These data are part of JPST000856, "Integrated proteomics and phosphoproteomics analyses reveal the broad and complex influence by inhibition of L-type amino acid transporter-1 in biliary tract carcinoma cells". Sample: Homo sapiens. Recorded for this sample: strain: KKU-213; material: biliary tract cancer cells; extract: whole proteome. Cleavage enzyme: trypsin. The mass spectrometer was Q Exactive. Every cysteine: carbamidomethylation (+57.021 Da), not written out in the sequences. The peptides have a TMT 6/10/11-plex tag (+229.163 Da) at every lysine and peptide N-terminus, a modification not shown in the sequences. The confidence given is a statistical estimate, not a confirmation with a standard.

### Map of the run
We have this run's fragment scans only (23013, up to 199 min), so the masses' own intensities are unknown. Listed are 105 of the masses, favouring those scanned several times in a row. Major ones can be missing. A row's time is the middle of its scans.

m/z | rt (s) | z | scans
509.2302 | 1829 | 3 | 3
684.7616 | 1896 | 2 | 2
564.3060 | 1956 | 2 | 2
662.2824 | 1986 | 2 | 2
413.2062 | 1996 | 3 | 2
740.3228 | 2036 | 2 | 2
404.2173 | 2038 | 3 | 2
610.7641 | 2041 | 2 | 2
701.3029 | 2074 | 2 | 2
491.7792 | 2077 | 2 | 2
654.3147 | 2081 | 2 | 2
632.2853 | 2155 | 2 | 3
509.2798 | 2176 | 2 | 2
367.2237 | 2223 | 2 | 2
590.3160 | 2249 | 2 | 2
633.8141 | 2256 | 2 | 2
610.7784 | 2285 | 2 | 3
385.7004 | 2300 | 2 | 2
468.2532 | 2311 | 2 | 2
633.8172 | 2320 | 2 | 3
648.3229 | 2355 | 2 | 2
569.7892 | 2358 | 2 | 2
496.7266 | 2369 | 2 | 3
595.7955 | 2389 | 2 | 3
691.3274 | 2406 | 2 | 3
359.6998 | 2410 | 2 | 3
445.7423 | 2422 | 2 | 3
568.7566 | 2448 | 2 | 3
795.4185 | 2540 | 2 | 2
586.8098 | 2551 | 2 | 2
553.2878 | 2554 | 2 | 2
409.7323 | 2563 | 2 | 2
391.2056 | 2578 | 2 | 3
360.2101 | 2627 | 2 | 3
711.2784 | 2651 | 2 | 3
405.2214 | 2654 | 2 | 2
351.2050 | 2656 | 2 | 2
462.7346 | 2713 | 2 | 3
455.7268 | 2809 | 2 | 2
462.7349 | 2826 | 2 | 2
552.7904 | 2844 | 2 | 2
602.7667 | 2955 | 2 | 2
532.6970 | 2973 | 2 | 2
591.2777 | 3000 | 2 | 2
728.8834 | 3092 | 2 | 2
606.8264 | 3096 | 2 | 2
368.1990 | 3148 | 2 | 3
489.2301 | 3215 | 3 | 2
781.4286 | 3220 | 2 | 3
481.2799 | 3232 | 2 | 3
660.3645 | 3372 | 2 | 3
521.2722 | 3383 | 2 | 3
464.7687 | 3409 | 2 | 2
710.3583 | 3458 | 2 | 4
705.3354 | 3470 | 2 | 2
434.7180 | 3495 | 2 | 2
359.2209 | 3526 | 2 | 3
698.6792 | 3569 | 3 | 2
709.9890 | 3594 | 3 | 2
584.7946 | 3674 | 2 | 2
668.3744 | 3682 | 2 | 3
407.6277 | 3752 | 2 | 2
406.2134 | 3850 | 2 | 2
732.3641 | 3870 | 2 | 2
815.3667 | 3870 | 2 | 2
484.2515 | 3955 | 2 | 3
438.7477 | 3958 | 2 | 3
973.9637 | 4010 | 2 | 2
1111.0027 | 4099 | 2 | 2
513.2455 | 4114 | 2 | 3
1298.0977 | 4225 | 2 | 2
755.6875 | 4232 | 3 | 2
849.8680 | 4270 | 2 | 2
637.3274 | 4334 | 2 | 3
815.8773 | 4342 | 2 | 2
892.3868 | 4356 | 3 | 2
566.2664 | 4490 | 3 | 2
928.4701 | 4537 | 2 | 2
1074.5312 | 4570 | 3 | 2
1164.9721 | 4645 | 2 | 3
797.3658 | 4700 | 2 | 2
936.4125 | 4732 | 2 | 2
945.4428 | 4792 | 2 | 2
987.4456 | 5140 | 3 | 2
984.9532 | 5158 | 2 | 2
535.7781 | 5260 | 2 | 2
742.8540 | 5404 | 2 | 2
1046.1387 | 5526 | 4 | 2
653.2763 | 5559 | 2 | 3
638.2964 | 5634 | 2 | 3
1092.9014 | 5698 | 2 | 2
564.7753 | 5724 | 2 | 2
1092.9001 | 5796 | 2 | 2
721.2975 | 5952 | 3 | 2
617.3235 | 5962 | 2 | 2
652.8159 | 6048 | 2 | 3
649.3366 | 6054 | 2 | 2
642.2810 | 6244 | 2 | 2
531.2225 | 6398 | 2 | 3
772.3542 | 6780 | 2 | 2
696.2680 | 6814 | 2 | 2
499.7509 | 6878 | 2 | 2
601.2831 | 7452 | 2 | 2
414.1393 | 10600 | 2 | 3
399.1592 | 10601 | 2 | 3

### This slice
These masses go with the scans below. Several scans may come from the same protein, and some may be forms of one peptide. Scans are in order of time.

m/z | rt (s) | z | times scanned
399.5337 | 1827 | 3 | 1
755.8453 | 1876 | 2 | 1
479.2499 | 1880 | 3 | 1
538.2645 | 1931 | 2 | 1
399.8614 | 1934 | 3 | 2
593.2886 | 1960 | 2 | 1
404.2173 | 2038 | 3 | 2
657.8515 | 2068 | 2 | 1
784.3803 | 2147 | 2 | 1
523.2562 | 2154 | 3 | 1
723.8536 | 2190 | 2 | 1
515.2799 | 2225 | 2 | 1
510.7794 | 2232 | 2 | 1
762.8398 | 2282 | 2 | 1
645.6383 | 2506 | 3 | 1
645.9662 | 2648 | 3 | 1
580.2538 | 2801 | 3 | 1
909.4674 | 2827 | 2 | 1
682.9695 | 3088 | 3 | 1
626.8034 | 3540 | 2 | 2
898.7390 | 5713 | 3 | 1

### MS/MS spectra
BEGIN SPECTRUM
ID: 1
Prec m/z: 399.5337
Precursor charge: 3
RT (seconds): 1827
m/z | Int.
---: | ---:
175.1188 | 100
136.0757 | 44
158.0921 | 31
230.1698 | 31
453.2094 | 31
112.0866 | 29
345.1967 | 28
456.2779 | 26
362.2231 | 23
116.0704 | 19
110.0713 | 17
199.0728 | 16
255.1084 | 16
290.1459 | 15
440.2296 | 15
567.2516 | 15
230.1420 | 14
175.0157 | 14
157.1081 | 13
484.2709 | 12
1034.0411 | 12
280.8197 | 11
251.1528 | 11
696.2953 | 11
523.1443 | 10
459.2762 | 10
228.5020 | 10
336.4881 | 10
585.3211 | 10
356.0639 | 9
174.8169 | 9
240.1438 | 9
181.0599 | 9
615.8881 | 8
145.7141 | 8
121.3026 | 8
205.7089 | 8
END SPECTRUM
Annotation: 175.1188 y1, 290.1459 y2, 453.2094 y3, 567.2516 y4, 696.2953 y5, 345.1967 b1, 251.1528 b2^2+, 157.1081 y1-H2O, 158.0921 y1-NH3, 484.2709 b2-NH3, 112.0866 R-NH3 immonium, 136.0757 Y immonium, 230.1698 whole tag
Peptide candidates:
  DRENYDR	0.99

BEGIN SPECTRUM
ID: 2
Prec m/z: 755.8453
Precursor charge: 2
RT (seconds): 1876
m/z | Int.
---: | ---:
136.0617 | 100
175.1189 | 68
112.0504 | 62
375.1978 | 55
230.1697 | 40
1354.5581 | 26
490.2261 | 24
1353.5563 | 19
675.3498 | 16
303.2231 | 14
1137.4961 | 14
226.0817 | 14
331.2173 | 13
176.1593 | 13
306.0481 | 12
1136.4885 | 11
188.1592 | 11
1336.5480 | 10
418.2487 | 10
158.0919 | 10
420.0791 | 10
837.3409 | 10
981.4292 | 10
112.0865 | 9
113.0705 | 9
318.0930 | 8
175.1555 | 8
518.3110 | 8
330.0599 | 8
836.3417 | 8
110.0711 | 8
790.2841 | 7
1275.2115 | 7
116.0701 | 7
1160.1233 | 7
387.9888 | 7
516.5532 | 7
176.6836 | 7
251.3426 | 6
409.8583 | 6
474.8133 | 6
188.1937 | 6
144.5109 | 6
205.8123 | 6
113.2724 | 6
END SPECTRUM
Annotation: 175.1189 y1, 375.1978 y3, 490.2261 y4, 836.3417 y8, 331.2173 b1, 418.2487 b2, 675.3498 b4, 1136.4885 b9, 158.0919 y1-NH3, 303.2231 a1, 518.3110 a3, 318.0930 internal-SDD, 112.0865 R-NH3 immonium, 230.1697 whole tag, 1137.4961 b9 isotope
Peptide candidates:
  TSQEGSSDDAER	0.99

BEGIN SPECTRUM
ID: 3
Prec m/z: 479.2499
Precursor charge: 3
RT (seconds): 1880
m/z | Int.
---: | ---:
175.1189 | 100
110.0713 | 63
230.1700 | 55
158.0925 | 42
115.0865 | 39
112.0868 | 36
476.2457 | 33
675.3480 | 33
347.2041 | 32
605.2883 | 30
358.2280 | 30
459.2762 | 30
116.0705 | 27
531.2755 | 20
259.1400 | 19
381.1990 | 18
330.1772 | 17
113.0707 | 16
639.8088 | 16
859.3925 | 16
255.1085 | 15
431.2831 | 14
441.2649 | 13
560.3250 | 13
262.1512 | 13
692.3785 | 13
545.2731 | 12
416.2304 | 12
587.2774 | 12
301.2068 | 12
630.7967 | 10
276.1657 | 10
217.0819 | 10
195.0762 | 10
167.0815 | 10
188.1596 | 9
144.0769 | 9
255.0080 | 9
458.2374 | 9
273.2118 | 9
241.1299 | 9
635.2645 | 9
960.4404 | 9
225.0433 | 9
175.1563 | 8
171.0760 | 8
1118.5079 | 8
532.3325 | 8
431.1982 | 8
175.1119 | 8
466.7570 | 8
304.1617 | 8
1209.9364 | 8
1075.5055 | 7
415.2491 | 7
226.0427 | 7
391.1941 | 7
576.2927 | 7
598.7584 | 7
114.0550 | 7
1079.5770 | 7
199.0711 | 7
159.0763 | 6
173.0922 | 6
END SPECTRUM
Annotation: 175.1189 y1, 276.1657 y2, 347.2041 y3, 476.2457 y4, 605.2883 y5, 381.1990 y6^2+, 301.2068 b1, 358.2280 b2, 459.2762 b3, 560.3250 b4, 675.3480 b5, 416.2304 b6^2+, 545.2731 b8^2+, 158.0925 y1-NH3, 259.1400 y2-NH3, 330.1772 y3-NH3, 458.2374 y4-H2O, 587.2774 y5-H2O, 859.3925 y7-NH3, 960.4404 y8-NH3, 1118.5079 y10-NH3, 441.2649 b3-H2O, 273.2118 a1, 431.2831 a3, 532.3325 a4, 159.0763 internal-GT, 173.0922 internal-AT, 199.0711 internal-TD-H2O, 217.0819 internal-TD, 112.0868 R-NH3 immonium, 230.1700 whole tag
Peptide candidates:
  AGTTDREEATR	0.99

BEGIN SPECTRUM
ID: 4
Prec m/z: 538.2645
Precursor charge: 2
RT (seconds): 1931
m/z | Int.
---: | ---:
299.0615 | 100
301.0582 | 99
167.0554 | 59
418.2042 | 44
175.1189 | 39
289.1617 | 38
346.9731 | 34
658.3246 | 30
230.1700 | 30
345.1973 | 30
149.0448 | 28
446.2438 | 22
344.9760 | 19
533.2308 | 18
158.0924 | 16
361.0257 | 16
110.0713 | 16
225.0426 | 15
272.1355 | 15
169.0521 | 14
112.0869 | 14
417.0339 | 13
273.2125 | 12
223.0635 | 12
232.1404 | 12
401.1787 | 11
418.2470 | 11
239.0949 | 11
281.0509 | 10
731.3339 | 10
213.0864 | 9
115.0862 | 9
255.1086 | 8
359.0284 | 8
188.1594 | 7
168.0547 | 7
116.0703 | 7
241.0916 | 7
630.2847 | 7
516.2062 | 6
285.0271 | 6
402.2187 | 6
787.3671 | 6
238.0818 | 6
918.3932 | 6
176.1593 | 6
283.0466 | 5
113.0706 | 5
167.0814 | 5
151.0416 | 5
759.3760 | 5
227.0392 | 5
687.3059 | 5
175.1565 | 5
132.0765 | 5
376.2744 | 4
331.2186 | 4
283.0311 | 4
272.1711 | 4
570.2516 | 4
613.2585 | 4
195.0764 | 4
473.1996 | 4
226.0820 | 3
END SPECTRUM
Annotation: 175.1189 y1, 289.1617 y2, 418.2042 y3, 533.2308 y4, 630.2847 y5, 731.3339 y6, 345.1973 b1, 446.2438 b2, 658.3246 b4, 787.3671 b5, 158.0924 y1-NH3, 272.1355 y2-NH3, 401.1787 y3-NH3, 516.2062 y4-NH3, 613.2585 y5-NH3, 418.2470 a2, 759.3760 a5, 112.0869 R-NH3 immonium, 230.1700 whole tag
Peptide candidates:
  DTPN[+0.9840]ENR	0.99

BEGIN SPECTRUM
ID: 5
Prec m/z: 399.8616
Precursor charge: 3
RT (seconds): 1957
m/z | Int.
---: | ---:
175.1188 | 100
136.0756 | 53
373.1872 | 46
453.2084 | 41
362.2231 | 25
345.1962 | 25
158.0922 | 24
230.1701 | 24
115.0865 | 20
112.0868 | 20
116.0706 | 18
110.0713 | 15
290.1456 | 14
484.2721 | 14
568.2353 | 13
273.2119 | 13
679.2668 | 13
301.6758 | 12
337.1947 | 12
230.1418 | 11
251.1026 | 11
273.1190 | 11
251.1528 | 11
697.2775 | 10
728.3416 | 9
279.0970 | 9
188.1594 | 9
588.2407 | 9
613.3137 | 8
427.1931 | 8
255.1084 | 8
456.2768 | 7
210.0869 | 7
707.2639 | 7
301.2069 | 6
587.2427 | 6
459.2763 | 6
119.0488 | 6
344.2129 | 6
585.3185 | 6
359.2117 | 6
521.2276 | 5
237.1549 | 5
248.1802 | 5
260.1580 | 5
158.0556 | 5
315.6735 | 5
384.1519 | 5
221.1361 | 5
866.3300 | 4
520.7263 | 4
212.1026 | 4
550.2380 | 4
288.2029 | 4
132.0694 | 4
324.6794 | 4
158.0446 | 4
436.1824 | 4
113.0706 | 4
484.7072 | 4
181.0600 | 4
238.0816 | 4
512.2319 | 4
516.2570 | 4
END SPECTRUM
Compared with scan 1, this peptide measures about 0.98 Da heavier. Recurring here: that scan's b1, b2^2+, y1, y2 and y3. Shifted by that mass: scan 1's y4 to 568.2353, y5 to 697.2775.
Annotation: 175.1188 y1, 290.1456 y2, 453.2084 y3, 568.2353 y4, 697.2775 y5, 427.1931 y6^2+, 345.1962 b1, 251.1528 b2^2+, 315.6735 b3^2+, 373.1872 b4^2+, 512.2319 b6^2+, 158.0922 y1-NH3, 273.1190 y2-NH3, 436.1824 y3-NH3, 679.2668 y5-H2O, 484.2721 b2-NH3, 613.3137 b3-NH3, 728.3416 b4-NH3, 251.1026 internal-N[+0.9840]Y-CO, 279.0970 internal-N[+0.9840]Y, 112.0868 R-NH3 immonium, 136.0756 Y immonium, 230.1701 whole tag
Peptide candidates:
  DREN[+0.9840]YDR	0.99

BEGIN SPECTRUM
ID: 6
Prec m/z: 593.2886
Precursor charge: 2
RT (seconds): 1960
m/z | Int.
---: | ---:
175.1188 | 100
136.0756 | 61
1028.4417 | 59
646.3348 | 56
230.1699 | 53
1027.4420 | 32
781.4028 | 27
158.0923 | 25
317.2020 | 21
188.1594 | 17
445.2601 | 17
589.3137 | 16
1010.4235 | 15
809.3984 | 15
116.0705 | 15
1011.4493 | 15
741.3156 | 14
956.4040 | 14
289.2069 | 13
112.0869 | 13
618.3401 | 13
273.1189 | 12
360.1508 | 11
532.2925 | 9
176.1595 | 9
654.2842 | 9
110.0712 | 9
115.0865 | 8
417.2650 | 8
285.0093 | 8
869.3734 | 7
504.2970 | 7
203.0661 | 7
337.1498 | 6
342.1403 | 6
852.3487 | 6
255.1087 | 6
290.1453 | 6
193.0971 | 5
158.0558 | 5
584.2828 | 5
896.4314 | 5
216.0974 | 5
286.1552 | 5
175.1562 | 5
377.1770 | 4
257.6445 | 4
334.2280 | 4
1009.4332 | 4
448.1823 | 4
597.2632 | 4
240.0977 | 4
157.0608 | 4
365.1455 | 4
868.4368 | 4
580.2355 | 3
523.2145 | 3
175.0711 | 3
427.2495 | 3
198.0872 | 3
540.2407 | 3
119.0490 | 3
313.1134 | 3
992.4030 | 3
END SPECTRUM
Annotation: 175.1188 y1, 290.1453 y2, 377.1770 y3, 540.2407 y4, 597.2632 y5, 654.2842 y6, 741.3156 y7, 869.3734 y8, 317.2020 b1, 445.2601 b2, 532.2925 b3, 589.3137 b4, 646.3348 b5, 809.3984 b6, 896.4314 b7, 1011.4493 b8, 158.0923 y1-NH3, 273.1189 y2-NH3, 360.1508 y3-NH3, 523.2145 y4-NH3, 580.2355 y5-NH3, 852.3487 y8-NH3, 427.2495 b2-H2O, 289.2069 a1, 417.2650 a2, 504.2970 a3, 618.3401 a5, 781.4028 a6, 868.4368 a7, 584.2828 parent-H2O^2+, 175.0711 internal-SD-CO, 198.0872 internal-QS-H2O, 203.0661 internal-SD, 216.0974 internal-QS, 365.1455 internal-SGGY, 112.0869 R-NH3 immonium, 136.0756 Y immonium, 230.1699 whole tag
Peptide candidates:
  SQSGGYSDR	0.99

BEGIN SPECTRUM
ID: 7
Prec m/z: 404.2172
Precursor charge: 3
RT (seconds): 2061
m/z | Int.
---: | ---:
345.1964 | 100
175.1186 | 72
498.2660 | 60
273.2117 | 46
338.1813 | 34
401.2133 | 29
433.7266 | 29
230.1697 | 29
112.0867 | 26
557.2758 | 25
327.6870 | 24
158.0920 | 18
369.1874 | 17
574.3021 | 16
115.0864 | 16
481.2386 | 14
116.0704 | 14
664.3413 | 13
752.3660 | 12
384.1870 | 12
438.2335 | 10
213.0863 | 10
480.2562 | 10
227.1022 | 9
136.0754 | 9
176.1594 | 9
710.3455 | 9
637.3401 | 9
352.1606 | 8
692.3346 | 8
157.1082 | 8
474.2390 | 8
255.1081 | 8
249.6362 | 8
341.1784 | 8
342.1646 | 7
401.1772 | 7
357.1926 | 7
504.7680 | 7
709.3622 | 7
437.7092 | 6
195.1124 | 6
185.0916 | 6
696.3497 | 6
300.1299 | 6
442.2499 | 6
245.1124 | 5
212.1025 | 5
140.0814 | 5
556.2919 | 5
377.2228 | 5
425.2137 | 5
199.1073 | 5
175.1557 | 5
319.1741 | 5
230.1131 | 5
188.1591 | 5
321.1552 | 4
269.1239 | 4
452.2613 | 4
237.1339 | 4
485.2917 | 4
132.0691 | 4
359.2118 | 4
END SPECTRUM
Annotation: 175.1186 y1, 401.2133 y3, 498.2660 y4, 249.6362 y4^2+, 327.6870 y5^2+, 433.7266 y7^2+, 345.1964 b1, 442.2499 b2, 557.2758 b3, 357.1926 b4^2+, 157.1082 y1-H2O, 158.0920 y1-NH3, 384.1870 y3-NH3, 480.2562 y4-H2O, 481.2386 y4-NH3, 637.3401 y5-NH3, 319.1741 y5-NH3^2+, 752.3660 y6-NH3, 425.2137 y7-NH3^2+, 696.3497 b4-NH3, 185.0916 internal-PD-CO, 195.1124 internal-PP, 199.1073 internal-PE-CO, 213.0863 internal-PD, 227.1022 internal-PE, 369.1874 internal-PDR, 692.3346 internal-PDRPPE, 112.0867 R-NH3 immonium, 230.1697 whole tag
Peptide candidates:
  DPDRPPER	0.99

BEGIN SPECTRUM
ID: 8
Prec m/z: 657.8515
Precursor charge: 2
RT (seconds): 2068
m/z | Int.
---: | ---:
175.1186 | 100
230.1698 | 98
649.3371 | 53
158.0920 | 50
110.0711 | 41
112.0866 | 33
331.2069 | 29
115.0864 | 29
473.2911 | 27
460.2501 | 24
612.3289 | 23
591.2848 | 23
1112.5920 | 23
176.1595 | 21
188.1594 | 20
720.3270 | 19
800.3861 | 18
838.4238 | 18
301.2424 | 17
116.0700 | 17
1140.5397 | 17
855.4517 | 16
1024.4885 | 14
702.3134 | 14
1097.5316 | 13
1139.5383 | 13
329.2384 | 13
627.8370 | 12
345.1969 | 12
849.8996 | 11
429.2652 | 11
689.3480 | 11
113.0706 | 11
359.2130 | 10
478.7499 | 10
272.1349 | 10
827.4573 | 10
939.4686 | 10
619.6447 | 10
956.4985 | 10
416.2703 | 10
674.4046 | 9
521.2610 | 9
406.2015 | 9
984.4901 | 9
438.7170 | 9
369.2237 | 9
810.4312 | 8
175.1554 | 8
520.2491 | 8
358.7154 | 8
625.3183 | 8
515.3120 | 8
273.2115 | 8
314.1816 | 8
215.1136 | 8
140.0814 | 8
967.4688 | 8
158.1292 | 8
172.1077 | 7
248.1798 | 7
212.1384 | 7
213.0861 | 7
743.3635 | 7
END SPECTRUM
Annotation: 175.1186 y1, 331.2069 y3, 460.2501 y4, 743.3635 y7, 800.3861 y8, 956.4985 y9, 478.7499 y9^2+, 359.2130 b1, 515.3120 b2, 855.4517 b6, 984.4901 b7, 521.2610 b8^2+, 158.0920 y1-NH3, 314.1816 y3-NH3, 939.4686 y9-NH3, 612.3289 b4-NH3, 838.4238 b6-NH3, 967.4688 b7-NH3, 1024.4885 b8-NH3, 827.4573 a6, 649.3371 parent-NH3^2+, 112.0866 R-NH3 immonium, 230.1698 whole tag
Peptide candidates:
  ERGGPEEGVR	0.99

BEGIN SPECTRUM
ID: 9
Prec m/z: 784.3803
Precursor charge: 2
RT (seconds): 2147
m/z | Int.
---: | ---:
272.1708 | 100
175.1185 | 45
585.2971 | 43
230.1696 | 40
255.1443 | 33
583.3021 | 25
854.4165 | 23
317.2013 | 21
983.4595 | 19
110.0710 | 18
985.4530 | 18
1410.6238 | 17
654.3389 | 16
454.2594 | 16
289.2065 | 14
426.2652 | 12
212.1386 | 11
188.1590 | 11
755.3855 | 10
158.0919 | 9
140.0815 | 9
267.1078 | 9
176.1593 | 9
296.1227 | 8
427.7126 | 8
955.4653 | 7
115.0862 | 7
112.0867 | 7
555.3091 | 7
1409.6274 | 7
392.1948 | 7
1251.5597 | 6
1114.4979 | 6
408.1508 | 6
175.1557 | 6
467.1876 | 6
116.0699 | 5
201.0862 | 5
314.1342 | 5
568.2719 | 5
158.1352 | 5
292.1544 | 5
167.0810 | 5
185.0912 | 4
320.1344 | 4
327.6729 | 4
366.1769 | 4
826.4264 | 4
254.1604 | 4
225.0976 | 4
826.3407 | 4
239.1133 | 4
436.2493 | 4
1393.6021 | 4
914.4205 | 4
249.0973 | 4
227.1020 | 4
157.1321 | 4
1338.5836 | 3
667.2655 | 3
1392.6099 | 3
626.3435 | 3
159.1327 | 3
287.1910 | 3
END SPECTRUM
Annotation: 175.1185 y1, 272.1708 y2, 585.2971 y5, 914.4205 y8, 985.4530 y9, 1114.4979 y10, 1251.5597 y11, 317.2013 b1, 454.2594 b2, 583.3021 b3, 654.3389 b4, 854.4165 b6, 427.7126 b6^2+, 983.4595 b7, 158.0919 y1-NH3, 254.1604 y2-H2O, 255.1443 y2-NH3, 568.2719 y5-NH3, 436.2493 b2-H2O, 289.2065 a1, 426.2652 a2, 555.3091 a3, 626.3435 a4, 826.4264 a6, 955.4653 a7, 167.0810 internal-PS-H2O, 185.0912 internal-PS, 201.0862 internal-EA, 227.1020 internal-EP, 239.1133 internal-HE-CO, 249.0973 internal-HE-H2O, 267.1078 internal-HE, 296.1227 internal-EPS-H2O, 314.1342 internal-EPS, 467.1876 internal-HEAE, 110.0710 H immonium, 112.0867 R-NH3 immonium, 230.1696 whole tag
Peptide candidates:
  SHEAEAEPSEPR	0.99

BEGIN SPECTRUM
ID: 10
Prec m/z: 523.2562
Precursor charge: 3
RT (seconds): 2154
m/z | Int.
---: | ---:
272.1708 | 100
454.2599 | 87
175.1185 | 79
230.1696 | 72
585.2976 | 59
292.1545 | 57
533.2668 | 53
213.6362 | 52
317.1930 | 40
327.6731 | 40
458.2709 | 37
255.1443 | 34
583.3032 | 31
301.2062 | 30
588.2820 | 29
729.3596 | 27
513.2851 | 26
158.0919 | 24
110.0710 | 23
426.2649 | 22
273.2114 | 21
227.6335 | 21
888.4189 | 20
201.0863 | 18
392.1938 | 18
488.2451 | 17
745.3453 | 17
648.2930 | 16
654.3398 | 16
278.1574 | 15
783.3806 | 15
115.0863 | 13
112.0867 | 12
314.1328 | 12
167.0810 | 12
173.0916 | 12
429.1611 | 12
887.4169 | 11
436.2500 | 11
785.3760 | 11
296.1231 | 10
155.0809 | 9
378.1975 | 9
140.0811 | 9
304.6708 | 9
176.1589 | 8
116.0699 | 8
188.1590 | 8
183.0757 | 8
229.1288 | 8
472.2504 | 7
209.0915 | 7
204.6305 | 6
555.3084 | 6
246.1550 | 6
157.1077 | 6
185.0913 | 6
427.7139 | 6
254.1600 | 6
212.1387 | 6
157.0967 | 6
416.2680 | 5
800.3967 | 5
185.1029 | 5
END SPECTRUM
Same neutral mass as scan 9, in a different charge state and at about the same time. Shared peaks include that scan's b2, b3, b4, b6^2+, y1, y2 and y5.
Annotation: 175.1185 y1, 272.1708 y2, 488.2451 y4, 585.2976 y5, 785.3760 y7, 454.2599 b2, 227.6335 b2^2+, 583.3032 b3, 292.1545 b3^2+, 654.3398 b4, 327.6731 b4^2+, 783.3806 b5, 392.1938 b5^2+, 427.7139 b6^2+, 157.1077 y1-H2O, 158.0919 y1-NH3, 254.1600 y2-H2O, 255.1443 y2-NH3, 436.2500 b2-H2O, 426.2649 a2, 555.3084 a3, 157.0967 internal-PS-CO, 167.0810 internal-PS-H2O, 173.0916 internal-EA-CO, 183.0757 internal-EA-H2O, 185.0913 internal-PS, 201.0863 internal-EA, 296.1231 internal-EPS-H2O, 314.1328 internal-EPS, 110.0710 H immonium, 112.0867 R-NH3 immonium, 230.1696 whole tag
Peptide candidates:
  SHEAEAEPSEPR	0.99

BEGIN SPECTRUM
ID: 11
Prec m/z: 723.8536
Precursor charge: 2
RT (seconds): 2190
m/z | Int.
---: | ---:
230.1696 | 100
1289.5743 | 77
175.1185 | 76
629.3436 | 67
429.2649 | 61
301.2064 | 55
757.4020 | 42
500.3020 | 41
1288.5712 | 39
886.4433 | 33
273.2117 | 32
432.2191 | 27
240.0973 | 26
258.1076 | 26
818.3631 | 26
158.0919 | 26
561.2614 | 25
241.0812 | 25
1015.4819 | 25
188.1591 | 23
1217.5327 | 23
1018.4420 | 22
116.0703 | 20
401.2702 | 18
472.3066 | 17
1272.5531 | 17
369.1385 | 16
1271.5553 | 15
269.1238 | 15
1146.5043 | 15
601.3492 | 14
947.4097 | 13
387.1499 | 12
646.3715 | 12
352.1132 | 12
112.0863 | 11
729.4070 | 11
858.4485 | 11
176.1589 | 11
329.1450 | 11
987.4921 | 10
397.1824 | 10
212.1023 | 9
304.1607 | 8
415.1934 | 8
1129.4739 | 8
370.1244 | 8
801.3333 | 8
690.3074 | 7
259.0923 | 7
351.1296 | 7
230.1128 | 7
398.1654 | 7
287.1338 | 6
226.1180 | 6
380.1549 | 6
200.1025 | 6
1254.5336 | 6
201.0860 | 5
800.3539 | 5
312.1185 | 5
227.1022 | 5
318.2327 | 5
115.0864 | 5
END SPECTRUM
Annotation: 175.1185 y1, 304.1607 y2, 432.2191 y3, 561.2614 y4, 690.3074 y5, 818.3631 y6, 947.4097 y7, 1018.4420 y8, 1146.5043 y9, 301.2064 b1, 429.2649 b2, 500.3020 b3, 629.3436 b4, 757.4020 b5, 886.4433 b6, 1015.4819 b7, 158.0919 y1-NH3, 287.1338 y2-NH3, 415.1934 y3-NH3, 800.3539 y6-H2O, 801.3333 y6-NH3, 1129.4739 y9-NH3, 273.2117 a1, 401.2702 a2, 472.3066 a3, 601.3492 a4, 729.4070 a5, 858.4485 a6, 987.4921 a7, 200.1025 internal-QA, 201.0860 internal-AE, 230.1128 internal-EQ-CO, 240.0973 internal-EQ-H2O, 241.0812 internal-EE-H2O, 258.1076 internal-EQ, 259.0923 internal-EE, 329.1450 internal-QAE, 369.1385 internal-EQE-H2O, 387.1499 internal-EQE, 112.0863 R-NH3 immonium, 230.1696 whole tag
Peptide candidates:
  AQAEQEEQER	0.99

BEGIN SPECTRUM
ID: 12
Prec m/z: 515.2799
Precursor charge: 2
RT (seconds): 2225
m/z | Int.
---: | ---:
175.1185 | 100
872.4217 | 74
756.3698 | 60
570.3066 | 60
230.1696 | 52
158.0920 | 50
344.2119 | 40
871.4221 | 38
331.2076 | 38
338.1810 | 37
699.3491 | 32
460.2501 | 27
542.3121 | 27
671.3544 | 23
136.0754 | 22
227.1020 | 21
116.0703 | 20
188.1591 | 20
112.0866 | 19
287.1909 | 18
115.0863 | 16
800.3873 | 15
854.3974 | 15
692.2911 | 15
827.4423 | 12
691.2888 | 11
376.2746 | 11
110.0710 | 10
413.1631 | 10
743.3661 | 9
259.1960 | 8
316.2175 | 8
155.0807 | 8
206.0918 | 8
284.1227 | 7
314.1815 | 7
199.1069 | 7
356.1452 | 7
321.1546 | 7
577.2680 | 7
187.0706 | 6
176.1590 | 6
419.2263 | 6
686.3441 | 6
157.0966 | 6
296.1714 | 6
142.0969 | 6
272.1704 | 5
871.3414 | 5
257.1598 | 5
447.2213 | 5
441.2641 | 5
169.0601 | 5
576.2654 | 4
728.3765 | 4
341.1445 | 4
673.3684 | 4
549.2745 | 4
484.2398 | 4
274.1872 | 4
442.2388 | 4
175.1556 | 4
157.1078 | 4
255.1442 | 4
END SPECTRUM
Against scan 8, this peptide measures about 285.14 Da lighter. Shared peaks include scan 8's y1, y3, y4 and y7. Moved by the same mass: that scan's b6 to 570.3066 (b4 here), b7 to 699.3491 (b5 here).
Annotation: 175.1185 y1, 274.1872 y2, 331.2076 y3, 460.2501 y4, 686.3441 y6, 743.3661 y7, 287.1909 b1, 344.2119 b2, 441.2641 b3, 570.3066 b4, 699.3491 b5, 756.3698 b6, 157.1078 y1-H2O, 158.0920 y1-NH3, 257.1598 y2-NH3, 314.1815 y3-NH3, 442.2388 y4-H2O, 259.1960 a1, 316.2175 a2, 542.3121 a4, 671.3544 a5, 728.3765 a6, 155.0807 internal-GP, 157.0966 internal-GV, 169.0601 internal-EG-H2O, 187.0706 internal-EG, 199.1069 internal-PE-CO, 227.1020 internal-PE, 284.1227 internal-GPE, 356.1452 internal-PEE, 413.1631 internal-GPEE, 112.0866 R-NH3 immonium, 230.1696 whole tag
Peptide candidates:
  GGPEEGVR	0.99

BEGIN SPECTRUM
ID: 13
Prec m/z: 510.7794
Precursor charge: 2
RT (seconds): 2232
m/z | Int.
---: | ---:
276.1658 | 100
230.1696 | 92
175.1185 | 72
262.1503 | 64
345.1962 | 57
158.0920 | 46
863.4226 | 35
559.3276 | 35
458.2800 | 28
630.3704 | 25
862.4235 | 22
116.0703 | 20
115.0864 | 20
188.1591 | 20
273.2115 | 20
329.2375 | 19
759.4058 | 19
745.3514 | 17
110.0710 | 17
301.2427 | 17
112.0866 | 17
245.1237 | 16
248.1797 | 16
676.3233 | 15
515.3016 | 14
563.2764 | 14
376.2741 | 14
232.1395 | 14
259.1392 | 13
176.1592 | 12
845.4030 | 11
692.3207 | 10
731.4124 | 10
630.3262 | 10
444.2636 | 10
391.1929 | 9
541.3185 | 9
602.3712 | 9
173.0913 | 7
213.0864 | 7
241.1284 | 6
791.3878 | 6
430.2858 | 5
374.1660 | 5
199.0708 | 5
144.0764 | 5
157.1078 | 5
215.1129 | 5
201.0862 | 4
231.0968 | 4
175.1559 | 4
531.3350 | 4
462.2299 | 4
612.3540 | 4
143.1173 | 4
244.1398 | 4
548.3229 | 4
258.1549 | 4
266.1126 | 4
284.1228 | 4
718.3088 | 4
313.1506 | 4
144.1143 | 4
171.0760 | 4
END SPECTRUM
Annotation: 175.1185 y1, 262.1503 y2, 391.1929 y3, 462.2299 y4, 563.2764 y5, 692.3207 y6, 329.2375 b1, 458.2800 b2, 559.3276 b3, 630.3704 b4, 759.4058 b5, 157.1078 y1-H2O, 158.0920 y1-NH3, 244.1398 y2-H2O, 245.1237 y2-NH3, 374.1660 y3-NH3, 541.3185 b3-H2O, 612.3540 b4-H2O, 301.2427 a1, 430.2858 a2, 531.3350 a3, 602.3712 a4, 731.4124 a5, 112.0866 R-NH3 immonium, 230.1696 whole tag
Peptide candidates:
  VETAESR	0.99

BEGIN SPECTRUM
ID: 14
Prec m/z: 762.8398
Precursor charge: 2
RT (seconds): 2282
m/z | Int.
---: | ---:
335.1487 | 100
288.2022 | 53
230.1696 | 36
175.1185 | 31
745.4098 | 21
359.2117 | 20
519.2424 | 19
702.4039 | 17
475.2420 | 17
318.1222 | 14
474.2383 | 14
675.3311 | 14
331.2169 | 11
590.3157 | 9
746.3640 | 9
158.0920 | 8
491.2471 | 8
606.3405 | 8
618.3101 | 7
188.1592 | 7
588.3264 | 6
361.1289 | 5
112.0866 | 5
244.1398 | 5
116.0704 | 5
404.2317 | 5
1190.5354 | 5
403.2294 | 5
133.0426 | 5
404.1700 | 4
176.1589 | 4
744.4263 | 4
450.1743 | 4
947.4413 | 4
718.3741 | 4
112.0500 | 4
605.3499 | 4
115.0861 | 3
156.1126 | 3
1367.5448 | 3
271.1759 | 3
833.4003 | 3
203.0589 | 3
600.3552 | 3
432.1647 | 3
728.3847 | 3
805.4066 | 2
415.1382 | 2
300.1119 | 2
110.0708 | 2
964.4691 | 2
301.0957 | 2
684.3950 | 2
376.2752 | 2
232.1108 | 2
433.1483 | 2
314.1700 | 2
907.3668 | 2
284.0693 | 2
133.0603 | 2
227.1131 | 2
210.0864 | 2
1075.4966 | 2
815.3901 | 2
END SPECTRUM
Annotation: 175.1185 y1, 335.1487 y2, 450.1743 y3, 907.3668 y8, 359.2117 b1, 519.2424 b2, 618.3101 b3, 675.3311 b4, 746.3640 b5, 833.4003 b6, 947.4413 b7, 1075.4966 b8, 1190.5354 b9, 158.0920 y1-NH3, 318.1222 y2-NH3, 432.1647 y3-H2O, 433.1483 y3-NH3, 815.3901 b6-H2O, 331.2169 a1, 491.2471 a2, 590.3157 a3, 718.3741 a5, 805.4066 a6, 112.0866 R-NH3 immonium, 133.0426 C(cam) immonium, 230.1696 whole tag
Peptide candidates:
  ECVGASNQN[+0.9840]CR	0.99

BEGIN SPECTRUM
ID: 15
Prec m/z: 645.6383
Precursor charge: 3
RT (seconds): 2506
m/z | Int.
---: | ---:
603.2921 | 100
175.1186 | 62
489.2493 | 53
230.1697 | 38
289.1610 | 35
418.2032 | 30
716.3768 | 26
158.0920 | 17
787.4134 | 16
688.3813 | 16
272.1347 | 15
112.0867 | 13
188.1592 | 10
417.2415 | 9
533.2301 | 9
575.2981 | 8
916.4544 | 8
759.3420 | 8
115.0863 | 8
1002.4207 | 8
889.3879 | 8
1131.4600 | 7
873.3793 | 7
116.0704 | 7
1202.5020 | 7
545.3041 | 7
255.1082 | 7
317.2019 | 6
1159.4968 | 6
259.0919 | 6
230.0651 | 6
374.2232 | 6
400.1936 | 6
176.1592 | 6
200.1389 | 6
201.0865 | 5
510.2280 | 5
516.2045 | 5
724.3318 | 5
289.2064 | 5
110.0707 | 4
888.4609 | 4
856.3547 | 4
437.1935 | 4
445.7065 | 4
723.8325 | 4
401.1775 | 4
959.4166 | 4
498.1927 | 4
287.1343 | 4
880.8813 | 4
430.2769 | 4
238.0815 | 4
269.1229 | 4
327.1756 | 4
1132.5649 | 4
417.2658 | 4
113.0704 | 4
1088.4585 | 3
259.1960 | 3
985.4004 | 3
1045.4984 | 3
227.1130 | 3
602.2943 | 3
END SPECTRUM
Annotation: 175.1186 y1, 289.1610 y2, 418.2032 y3, 533.2301 y4, 445.7065 y7^2+, 510.2280 y8^2+, 723.8325 y12^2+, 317.2019 b1, 374.2232 b2, 489.2493 b3, 603.2921 b4, 716.3768 b5, 787.4134 b6, 916.4544 b7, 1045.4984 b8, 158.0920 y1-NH3, 272.1347 y2-NH3, 400.1936 y3-H2O, 401.1775 y3-NH3, 516.2045 y4-NH3, 873.3793 y7-NH3, 437.1935 y7-NH3^2+, 1002.4207 y8-NH3, 1131.4600 y9-NH3, 1202.5020 y10-NH3, 289.2064 a1, 575.2981 a4, 688.3813 a5, 888.4609 a7, 201.0865 internal-AE, 259.0919 internal-EE, 112.0867 R-NH3 immonium, 230.1697 whole tag, 724.3318 y12^2+ isotope
Peptide candidates:
  SGDNLAEENSRDENR	0.99

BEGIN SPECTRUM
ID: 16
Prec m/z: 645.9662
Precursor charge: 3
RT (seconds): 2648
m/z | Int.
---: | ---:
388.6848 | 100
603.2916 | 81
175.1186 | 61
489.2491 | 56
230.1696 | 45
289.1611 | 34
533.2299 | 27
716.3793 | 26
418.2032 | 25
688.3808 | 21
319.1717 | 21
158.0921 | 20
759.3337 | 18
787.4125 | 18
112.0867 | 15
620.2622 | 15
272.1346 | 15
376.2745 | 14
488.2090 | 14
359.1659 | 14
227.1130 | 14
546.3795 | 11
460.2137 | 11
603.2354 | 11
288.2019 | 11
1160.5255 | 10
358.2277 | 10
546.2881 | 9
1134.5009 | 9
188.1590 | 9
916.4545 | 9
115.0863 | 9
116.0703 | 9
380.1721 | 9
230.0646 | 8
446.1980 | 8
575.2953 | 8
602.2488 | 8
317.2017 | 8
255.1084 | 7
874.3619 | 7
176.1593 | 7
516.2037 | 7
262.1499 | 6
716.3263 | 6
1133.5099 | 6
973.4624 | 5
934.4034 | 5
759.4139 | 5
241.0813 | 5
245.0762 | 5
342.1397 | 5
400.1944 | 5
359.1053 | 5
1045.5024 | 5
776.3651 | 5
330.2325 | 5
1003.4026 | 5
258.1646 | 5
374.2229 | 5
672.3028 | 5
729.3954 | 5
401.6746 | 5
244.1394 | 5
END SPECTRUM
Against scan 15, this peptide measures about 0.98 Da heavier. Recurring here: that scan's b5, b6, b7, b8, y1, y2, y3 and y4. Shifted by that mass, divided by the ion's charge: that scan's y7^2+ to 446.1980.
Annotation: 175.1186 y1, 289.1611 y2, 418.2032 y3, 533.2299 y4, 776.3651 y6, 388.6848 y6^2+, 446.1980 y7^2+, 317.2017 b1, 374.2229 b2, 489.2491 b3, 603.2916 b4, 716.3793 b5, 787.4125 b6, 916.4545 b7, 1045.5024 b8, 1160.5255 b9, 158.0921 y1-NH3, 272.1346 y2-NH3, 400.1944 y3-H2O, 516.2037 y4-NH3, 672.3028 y5-NH3, 759.3337 y6-NH3, 380.1721 y6-NH3^2+, 874.3619 y7-NH3, 1003.4026 y8-NH3, 602.2488 y10-NH3^2+, 575.2953 a4, 688.3808 a5, 759.4139 a6, 244.1394 internal-SR, 245.0762 internal-EN[+0.9840], 359.1659 internal-N[+0.9840]SR, 488.2090 internal-EN[+0.9840]SR, 112.0867 R-NH3 immonium, 230.1696 whole tag
Peptide candidates:
  SGDNLAEEN[+0.9840]SRDENR	0.99

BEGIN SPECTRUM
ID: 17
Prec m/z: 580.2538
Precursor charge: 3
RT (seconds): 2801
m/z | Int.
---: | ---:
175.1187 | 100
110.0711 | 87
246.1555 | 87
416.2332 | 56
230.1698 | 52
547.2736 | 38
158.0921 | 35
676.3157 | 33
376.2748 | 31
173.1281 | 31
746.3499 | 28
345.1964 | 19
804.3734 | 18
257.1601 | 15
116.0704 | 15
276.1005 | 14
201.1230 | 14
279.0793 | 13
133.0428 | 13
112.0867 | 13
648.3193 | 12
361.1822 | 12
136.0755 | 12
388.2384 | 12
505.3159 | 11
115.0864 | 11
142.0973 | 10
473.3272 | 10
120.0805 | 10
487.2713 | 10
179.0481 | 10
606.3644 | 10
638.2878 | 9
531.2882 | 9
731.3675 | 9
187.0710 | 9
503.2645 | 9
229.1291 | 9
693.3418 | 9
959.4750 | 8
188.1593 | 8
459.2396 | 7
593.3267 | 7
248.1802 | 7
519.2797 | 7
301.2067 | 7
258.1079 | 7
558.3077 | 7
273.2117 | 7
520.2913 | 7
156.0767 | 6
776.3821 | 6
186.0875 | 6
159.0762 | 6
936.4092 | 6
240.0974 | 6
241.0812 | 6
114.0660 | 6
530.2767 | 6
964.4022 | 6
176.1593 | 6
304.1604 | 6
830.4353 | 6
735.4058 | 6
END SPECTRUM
Annotation: 175.1187 y1, 246.1555 y2, 361.1822 y3, 638.2878 y5, 345.1964 b1, 416.2332 b2, 547.2736 b3, 676.3157 b4, 804.3734 b5, 964.4022 b6, 158.0921 y1-NH3, 229.1291 y2-NH3, 388.2384 a2, 519.2797 a3, 648.3193 a4, 776.3821 a5, 936.4092 a6, 159.0762 internal-N[+0.9840]A-CO, 187.0710 internal-N[+0.9840]A, 240.0974 internal-EQ-H2O, 258.1079 internal-EQ, 110.0711 H immonium, 112.0867 R-NH3 immonium, 133.0428 C(cam) immonium, 136.0755 Y immonium, 230.1698 whole tag
Peptide candidates:
  DAMEQCHNYN[+0.9840]AR	0.98

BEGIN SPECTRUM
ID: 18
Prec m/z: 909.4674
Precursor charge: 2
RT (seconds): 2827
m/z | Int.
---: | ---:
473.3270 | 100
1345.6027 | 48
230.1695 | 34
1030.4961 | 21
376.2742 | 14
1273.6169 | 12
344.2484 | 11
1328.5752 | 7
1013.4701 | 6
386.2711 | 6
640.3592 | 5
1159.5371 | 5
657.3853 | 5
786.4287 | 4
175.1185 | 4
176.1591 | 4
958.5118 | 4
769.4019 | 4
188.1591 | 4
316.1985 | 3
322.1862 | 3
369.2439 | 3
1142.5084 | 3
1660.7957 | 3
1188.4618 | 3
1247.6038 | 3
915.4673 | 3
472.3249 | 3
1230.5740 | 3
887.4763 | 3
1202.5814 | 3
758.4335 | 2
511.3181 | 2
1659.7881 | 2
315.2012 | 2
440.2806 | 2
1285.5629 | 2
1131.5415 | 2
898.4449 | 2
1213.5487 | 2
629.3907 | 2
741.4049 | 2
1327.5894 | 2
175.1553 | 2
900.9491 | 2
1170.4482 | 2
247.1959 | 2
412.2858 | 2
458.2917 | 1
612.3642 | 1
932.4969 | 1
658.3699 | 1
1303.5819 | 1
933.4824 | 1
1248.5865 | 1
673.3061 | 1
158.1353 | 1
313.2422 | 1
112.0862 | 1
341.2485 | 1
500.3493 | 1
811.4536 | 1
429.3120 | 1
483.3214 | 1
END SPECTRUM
Annotation: 376.2742 y1, 473.3270 y2, 386.2711 b1, 657.3853 b4, 786.4287 b5, 915.4673 b6, 1030.4961 b7, 1159.5371 b8, 1230.5740 b9, 1345.6027 b10, 673.3061 b10^2+, 440.2806 b2-NH3, 511.3181 b3-NH3, 640.3592 b4-NH3, 769.4019 b5-NH3, 898.4449 b6-NH3, 1013.4701 b7-NH3, 1142.5084 b8-NH3, 1213.5487 b9-NH3, 1327.5894 b10-H2O, 1328.5752 b10-NH3, 429.3120 a2, 500.3493 a3, 629.3907 a4, 758.4335 a5, 887.4763 a6, 1131.5415 a8, 1202.5814 a9, 900.9491 parent-NH3^2+, 112.0862 R-NH3 immonium, 230.1695 whole tag
Peptide candidates:
  RAAEEEDEADPK	0.99

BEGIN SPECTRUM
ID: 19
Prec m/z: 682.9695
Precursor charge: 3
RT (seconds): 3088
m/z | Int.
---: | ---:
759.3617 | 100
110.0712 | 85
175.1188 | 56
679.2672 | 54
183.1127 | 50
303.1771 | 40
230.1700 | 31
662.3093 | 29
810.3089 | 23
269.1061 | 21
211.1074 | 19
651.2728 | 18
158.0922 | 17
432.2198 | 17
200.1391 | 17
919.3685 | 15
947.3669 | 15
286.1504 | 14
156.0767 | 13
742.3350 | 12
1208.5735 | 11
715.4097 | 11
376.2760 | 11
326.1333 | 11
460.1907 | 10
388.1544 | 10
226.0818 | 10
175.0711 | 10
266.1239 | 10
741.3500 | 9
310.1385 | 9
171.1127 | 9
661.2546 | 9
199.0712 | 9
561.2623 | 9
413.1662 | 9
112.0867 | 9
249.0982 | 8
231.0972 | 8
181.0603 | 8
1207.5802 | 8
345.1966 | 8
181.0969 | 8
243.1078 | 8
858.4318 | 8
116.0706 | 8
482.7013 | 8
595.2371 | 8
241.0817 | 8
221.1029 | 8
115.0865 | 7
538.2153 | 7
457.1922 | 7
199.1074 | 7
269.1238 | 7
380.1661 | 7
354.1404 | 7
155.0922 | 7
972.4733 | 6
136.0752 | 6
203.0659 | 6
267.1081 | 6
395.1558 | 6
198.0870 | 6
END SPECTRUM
Annotation: 175.1188 y1, 303.1771 y2, 432.2198 y3, 561.2623 y4, 662.3093 y5, 759.3617 y6, 858.4318 y7, 972.4733 y8, 810.3089 b4, 947.3669 b5, 538.2153 b6^2+, 595.2371 b7^2+, 158.0922 y1-NH3, 286.1504 y2-NH3, 741.3500 y6-H2O, 742.3350 y6-NH3, 919.3685 a5, 171.1127 internal-PT-CO, 181.0969 internal-PT-H2O, 199.1074 internal-PT, 231.0972 internal-TE, 243.1078 internal-QN, 249.0982 internal-EH-H2O, 266.1239 internal-HQ, 267.1081 internal-EH, 380.1661 internal-HQN, 457.1922 internal-PTEE, 110.0712 H immonium, 112.0867 R-NH3 immonium, 230.1700 whole tag
Peptide candidates:
  S[+79.9663]EHM[+15.9949]HQNVPTEEQR	0.85
  S[+79.9663]EH[+15.9949]MHQNVPTEEQR	0.10

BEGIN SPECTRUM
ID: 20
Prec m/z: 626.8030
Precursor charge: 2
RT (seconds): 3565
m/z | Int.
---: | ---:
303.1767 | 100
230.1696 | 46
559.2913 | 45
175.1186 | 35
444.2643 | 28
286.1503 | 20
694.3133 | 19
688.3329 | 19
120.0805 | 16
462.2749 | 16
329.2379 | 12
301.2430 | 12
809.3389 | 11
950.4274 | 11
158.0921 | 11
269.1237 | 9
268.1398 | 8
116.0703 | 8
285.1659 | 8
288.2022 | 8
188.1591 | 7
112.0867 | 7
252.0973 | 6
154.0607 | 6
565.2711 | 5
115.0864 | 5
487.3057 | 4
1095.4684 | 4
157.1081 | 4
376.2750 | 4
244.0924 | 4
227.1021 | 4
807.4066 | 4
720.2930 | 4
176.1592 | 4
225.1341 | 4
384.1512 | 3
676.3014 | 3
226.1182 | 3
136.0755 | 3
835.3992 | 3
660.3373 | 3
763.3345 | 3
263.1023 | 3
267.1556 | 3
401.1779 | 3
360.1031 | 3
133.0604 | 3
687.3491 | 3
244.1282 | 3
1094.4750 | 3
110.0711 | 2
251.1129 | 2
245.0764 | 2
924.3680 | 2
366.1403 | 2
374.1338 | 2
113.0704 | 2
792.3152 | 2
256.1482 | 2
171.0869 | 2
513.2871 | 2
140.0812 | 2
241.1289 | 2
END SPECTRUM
Annotation: 175.1186 y1, 303.1767 y2, 565.2711 y4, 694.3133 y5, 809.3389 y6, 924.3680 y7, 329.2379 b1, 444.2643 b2, 559.2913 b3, 688.3329 b4, 835.3992 b5, 950.4274 b6, 157.1081 y1-H2O, 158.0921 y1-NH3, 285.1659 y2-H2O, 286.1503 y2-NH3, 401.1779 y3-NH3, 676.3014 y5-H2O, 792.3152 y6-NH3, 301.2430 a1, 660.3373 a4, 807.4066 a5, 244.0924 internal-DQ, 245.0764 internal-N[+0.9840]E, 263.1023 internal-FD, 360.1031 internal-DN[+0.9840]E, 112.0867 R-NH3 immonium, 120.0805 F immonium, 230.1696 whole tag
Peptide candidates:
  VDN[+0.9840]EFDQR	0.99

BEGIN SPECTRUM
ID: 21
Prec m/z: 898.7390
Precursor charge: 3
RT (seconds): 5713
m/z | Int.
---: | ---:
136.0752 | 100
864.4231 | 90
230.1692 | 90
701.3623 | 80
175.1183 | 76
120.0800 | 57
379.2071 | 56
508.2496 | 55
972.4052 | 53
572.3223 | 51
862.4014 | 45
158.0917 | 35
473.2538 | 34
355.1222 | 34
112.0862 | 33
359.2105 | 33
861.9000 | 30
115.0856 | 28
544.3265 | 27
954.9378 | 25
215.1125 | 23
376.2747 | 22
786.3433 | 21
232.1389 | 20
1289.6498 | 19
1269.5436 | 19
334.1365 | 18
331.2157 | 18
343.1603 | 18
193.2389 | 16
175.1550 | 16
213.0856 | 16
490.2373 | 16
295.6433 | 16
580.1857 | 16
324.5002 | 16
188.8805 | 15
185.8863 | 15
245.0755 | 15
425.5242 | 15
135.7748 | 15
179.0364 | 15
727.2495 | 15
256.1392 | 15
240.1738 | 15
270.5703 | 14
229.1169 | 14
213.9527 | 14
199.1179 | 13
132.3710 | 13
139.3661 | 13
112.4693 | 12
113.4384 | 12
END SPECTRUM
Annotation: 175.1183 y1, 232.1389 y2, 379.2071 y3, 508.2496 y4, 786.3433 y6, 972.4052 y8, 359.2105 b1, 473.2538 b2, 572.3223 b3, 701.3623 b4, 864.4231 b5, 861.9000 b12^2+, 954.9378 b14^2+, 158.0917 y1-NH3, 215.1125 y2-NH3, 490.2373 y4-H2O, 331.2157 a1, 544.3265 a3, 229.1169 internal-VE, 245.0755 internal-DE, 334.1365 internal-EFG, 343.1603 internal-NVE, 112.0862 R-NH3 immonium, 120.0800 F immonium, 136.0752 Y immonium, 230.1692 whole tag, 862.4014 b12^2+ isotope
Peptide candidates:
  ENVEYIEREESDGEYDEFGR	0.99

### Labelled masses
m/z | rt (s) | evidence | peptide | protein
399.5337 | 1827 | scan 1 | DRENYDR | DDX5
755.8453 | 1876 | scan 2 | TSQEGSSDDAER | ATRX
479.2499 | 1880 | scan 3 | AGTTDREEATR | MAP7D1
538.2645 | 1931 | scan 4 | DTPN[+0.9840]ENR | SUZ12
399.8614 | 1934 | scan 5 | DREN[+0.9840]YDR | DDX5
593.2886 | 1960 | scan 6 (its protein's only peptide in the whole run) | SQSGGYSDR | CIRBP (rests on one peptide)
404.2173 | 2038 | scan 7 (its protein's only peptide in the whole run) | DPDRPPER | KCTD12 (rests on one peptide)
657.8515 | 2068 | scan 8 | ERGGPEEGVR | NCOA5
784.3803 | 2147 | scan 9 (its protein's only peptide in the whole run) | SHEAEAEPSEPR | MANBAL (rests on one peptide)
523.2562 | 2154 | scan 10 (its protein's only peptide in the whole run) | SHEAEAEPSEPR | MANBAL (rests on one peptide)
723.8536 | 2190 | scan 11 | AQAEQEEQER | MAP7D1
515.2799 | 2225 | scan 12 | GGPEEGVR | NCOA5
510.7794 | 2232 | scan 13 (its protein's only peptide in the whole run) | VETAESR | RNF20 (rests on one peptide)
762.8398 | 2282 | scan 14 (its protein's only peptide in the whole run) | ECVGASNQN[+0.9840]CR | SLC33A1 (rests on one peptide)
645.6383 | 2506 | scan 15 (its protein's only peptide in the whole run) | SGDNLAEENSRDENR | OSBPL3 (rests on one peptide)
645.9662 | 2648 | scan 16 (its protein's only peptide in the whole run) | SGDNLAEEN[+0.9840]SRDENR | OSBPL3 (rests on one peptide)
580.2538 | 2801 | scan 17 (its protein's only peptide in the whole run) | DAMEQCHNYN[+0.9840]AR | DPF2 (rests on one peptide)
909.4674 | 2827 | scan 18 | RAAEEEDEADPK | PTMS
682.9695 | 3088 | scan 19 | S[+79.9663]EHM[+15.9949]HQNVPTEEQR (site uncertain) | ATRX
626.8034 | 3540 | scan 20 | VDN[+0.9840]EFDQR | DYNC1H1
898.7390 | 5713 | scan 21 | ENVEYIEREESDGEYDEFGR | ZRANB2

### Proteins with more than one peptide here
- Scans 2 and 19: 2 peptides of Transcriptional regulator ATRX (ATRX, P46100). These scans cover residues 471-484 and 870-881 of its 2492 residues.
- Scans 3 and 11: 2 peptides of MAP7 domain-containing protein 1 (MAP7D1, Q3KQU3). These scans cover residues 591-601 and 662-671 of its 841 residues.
- Scans 8 and 12: 2 peptides of Nuclear receptor coactivator 5 (NCOA5, Q9HCD5). These scans cover residues 326-335 of its 579 residues.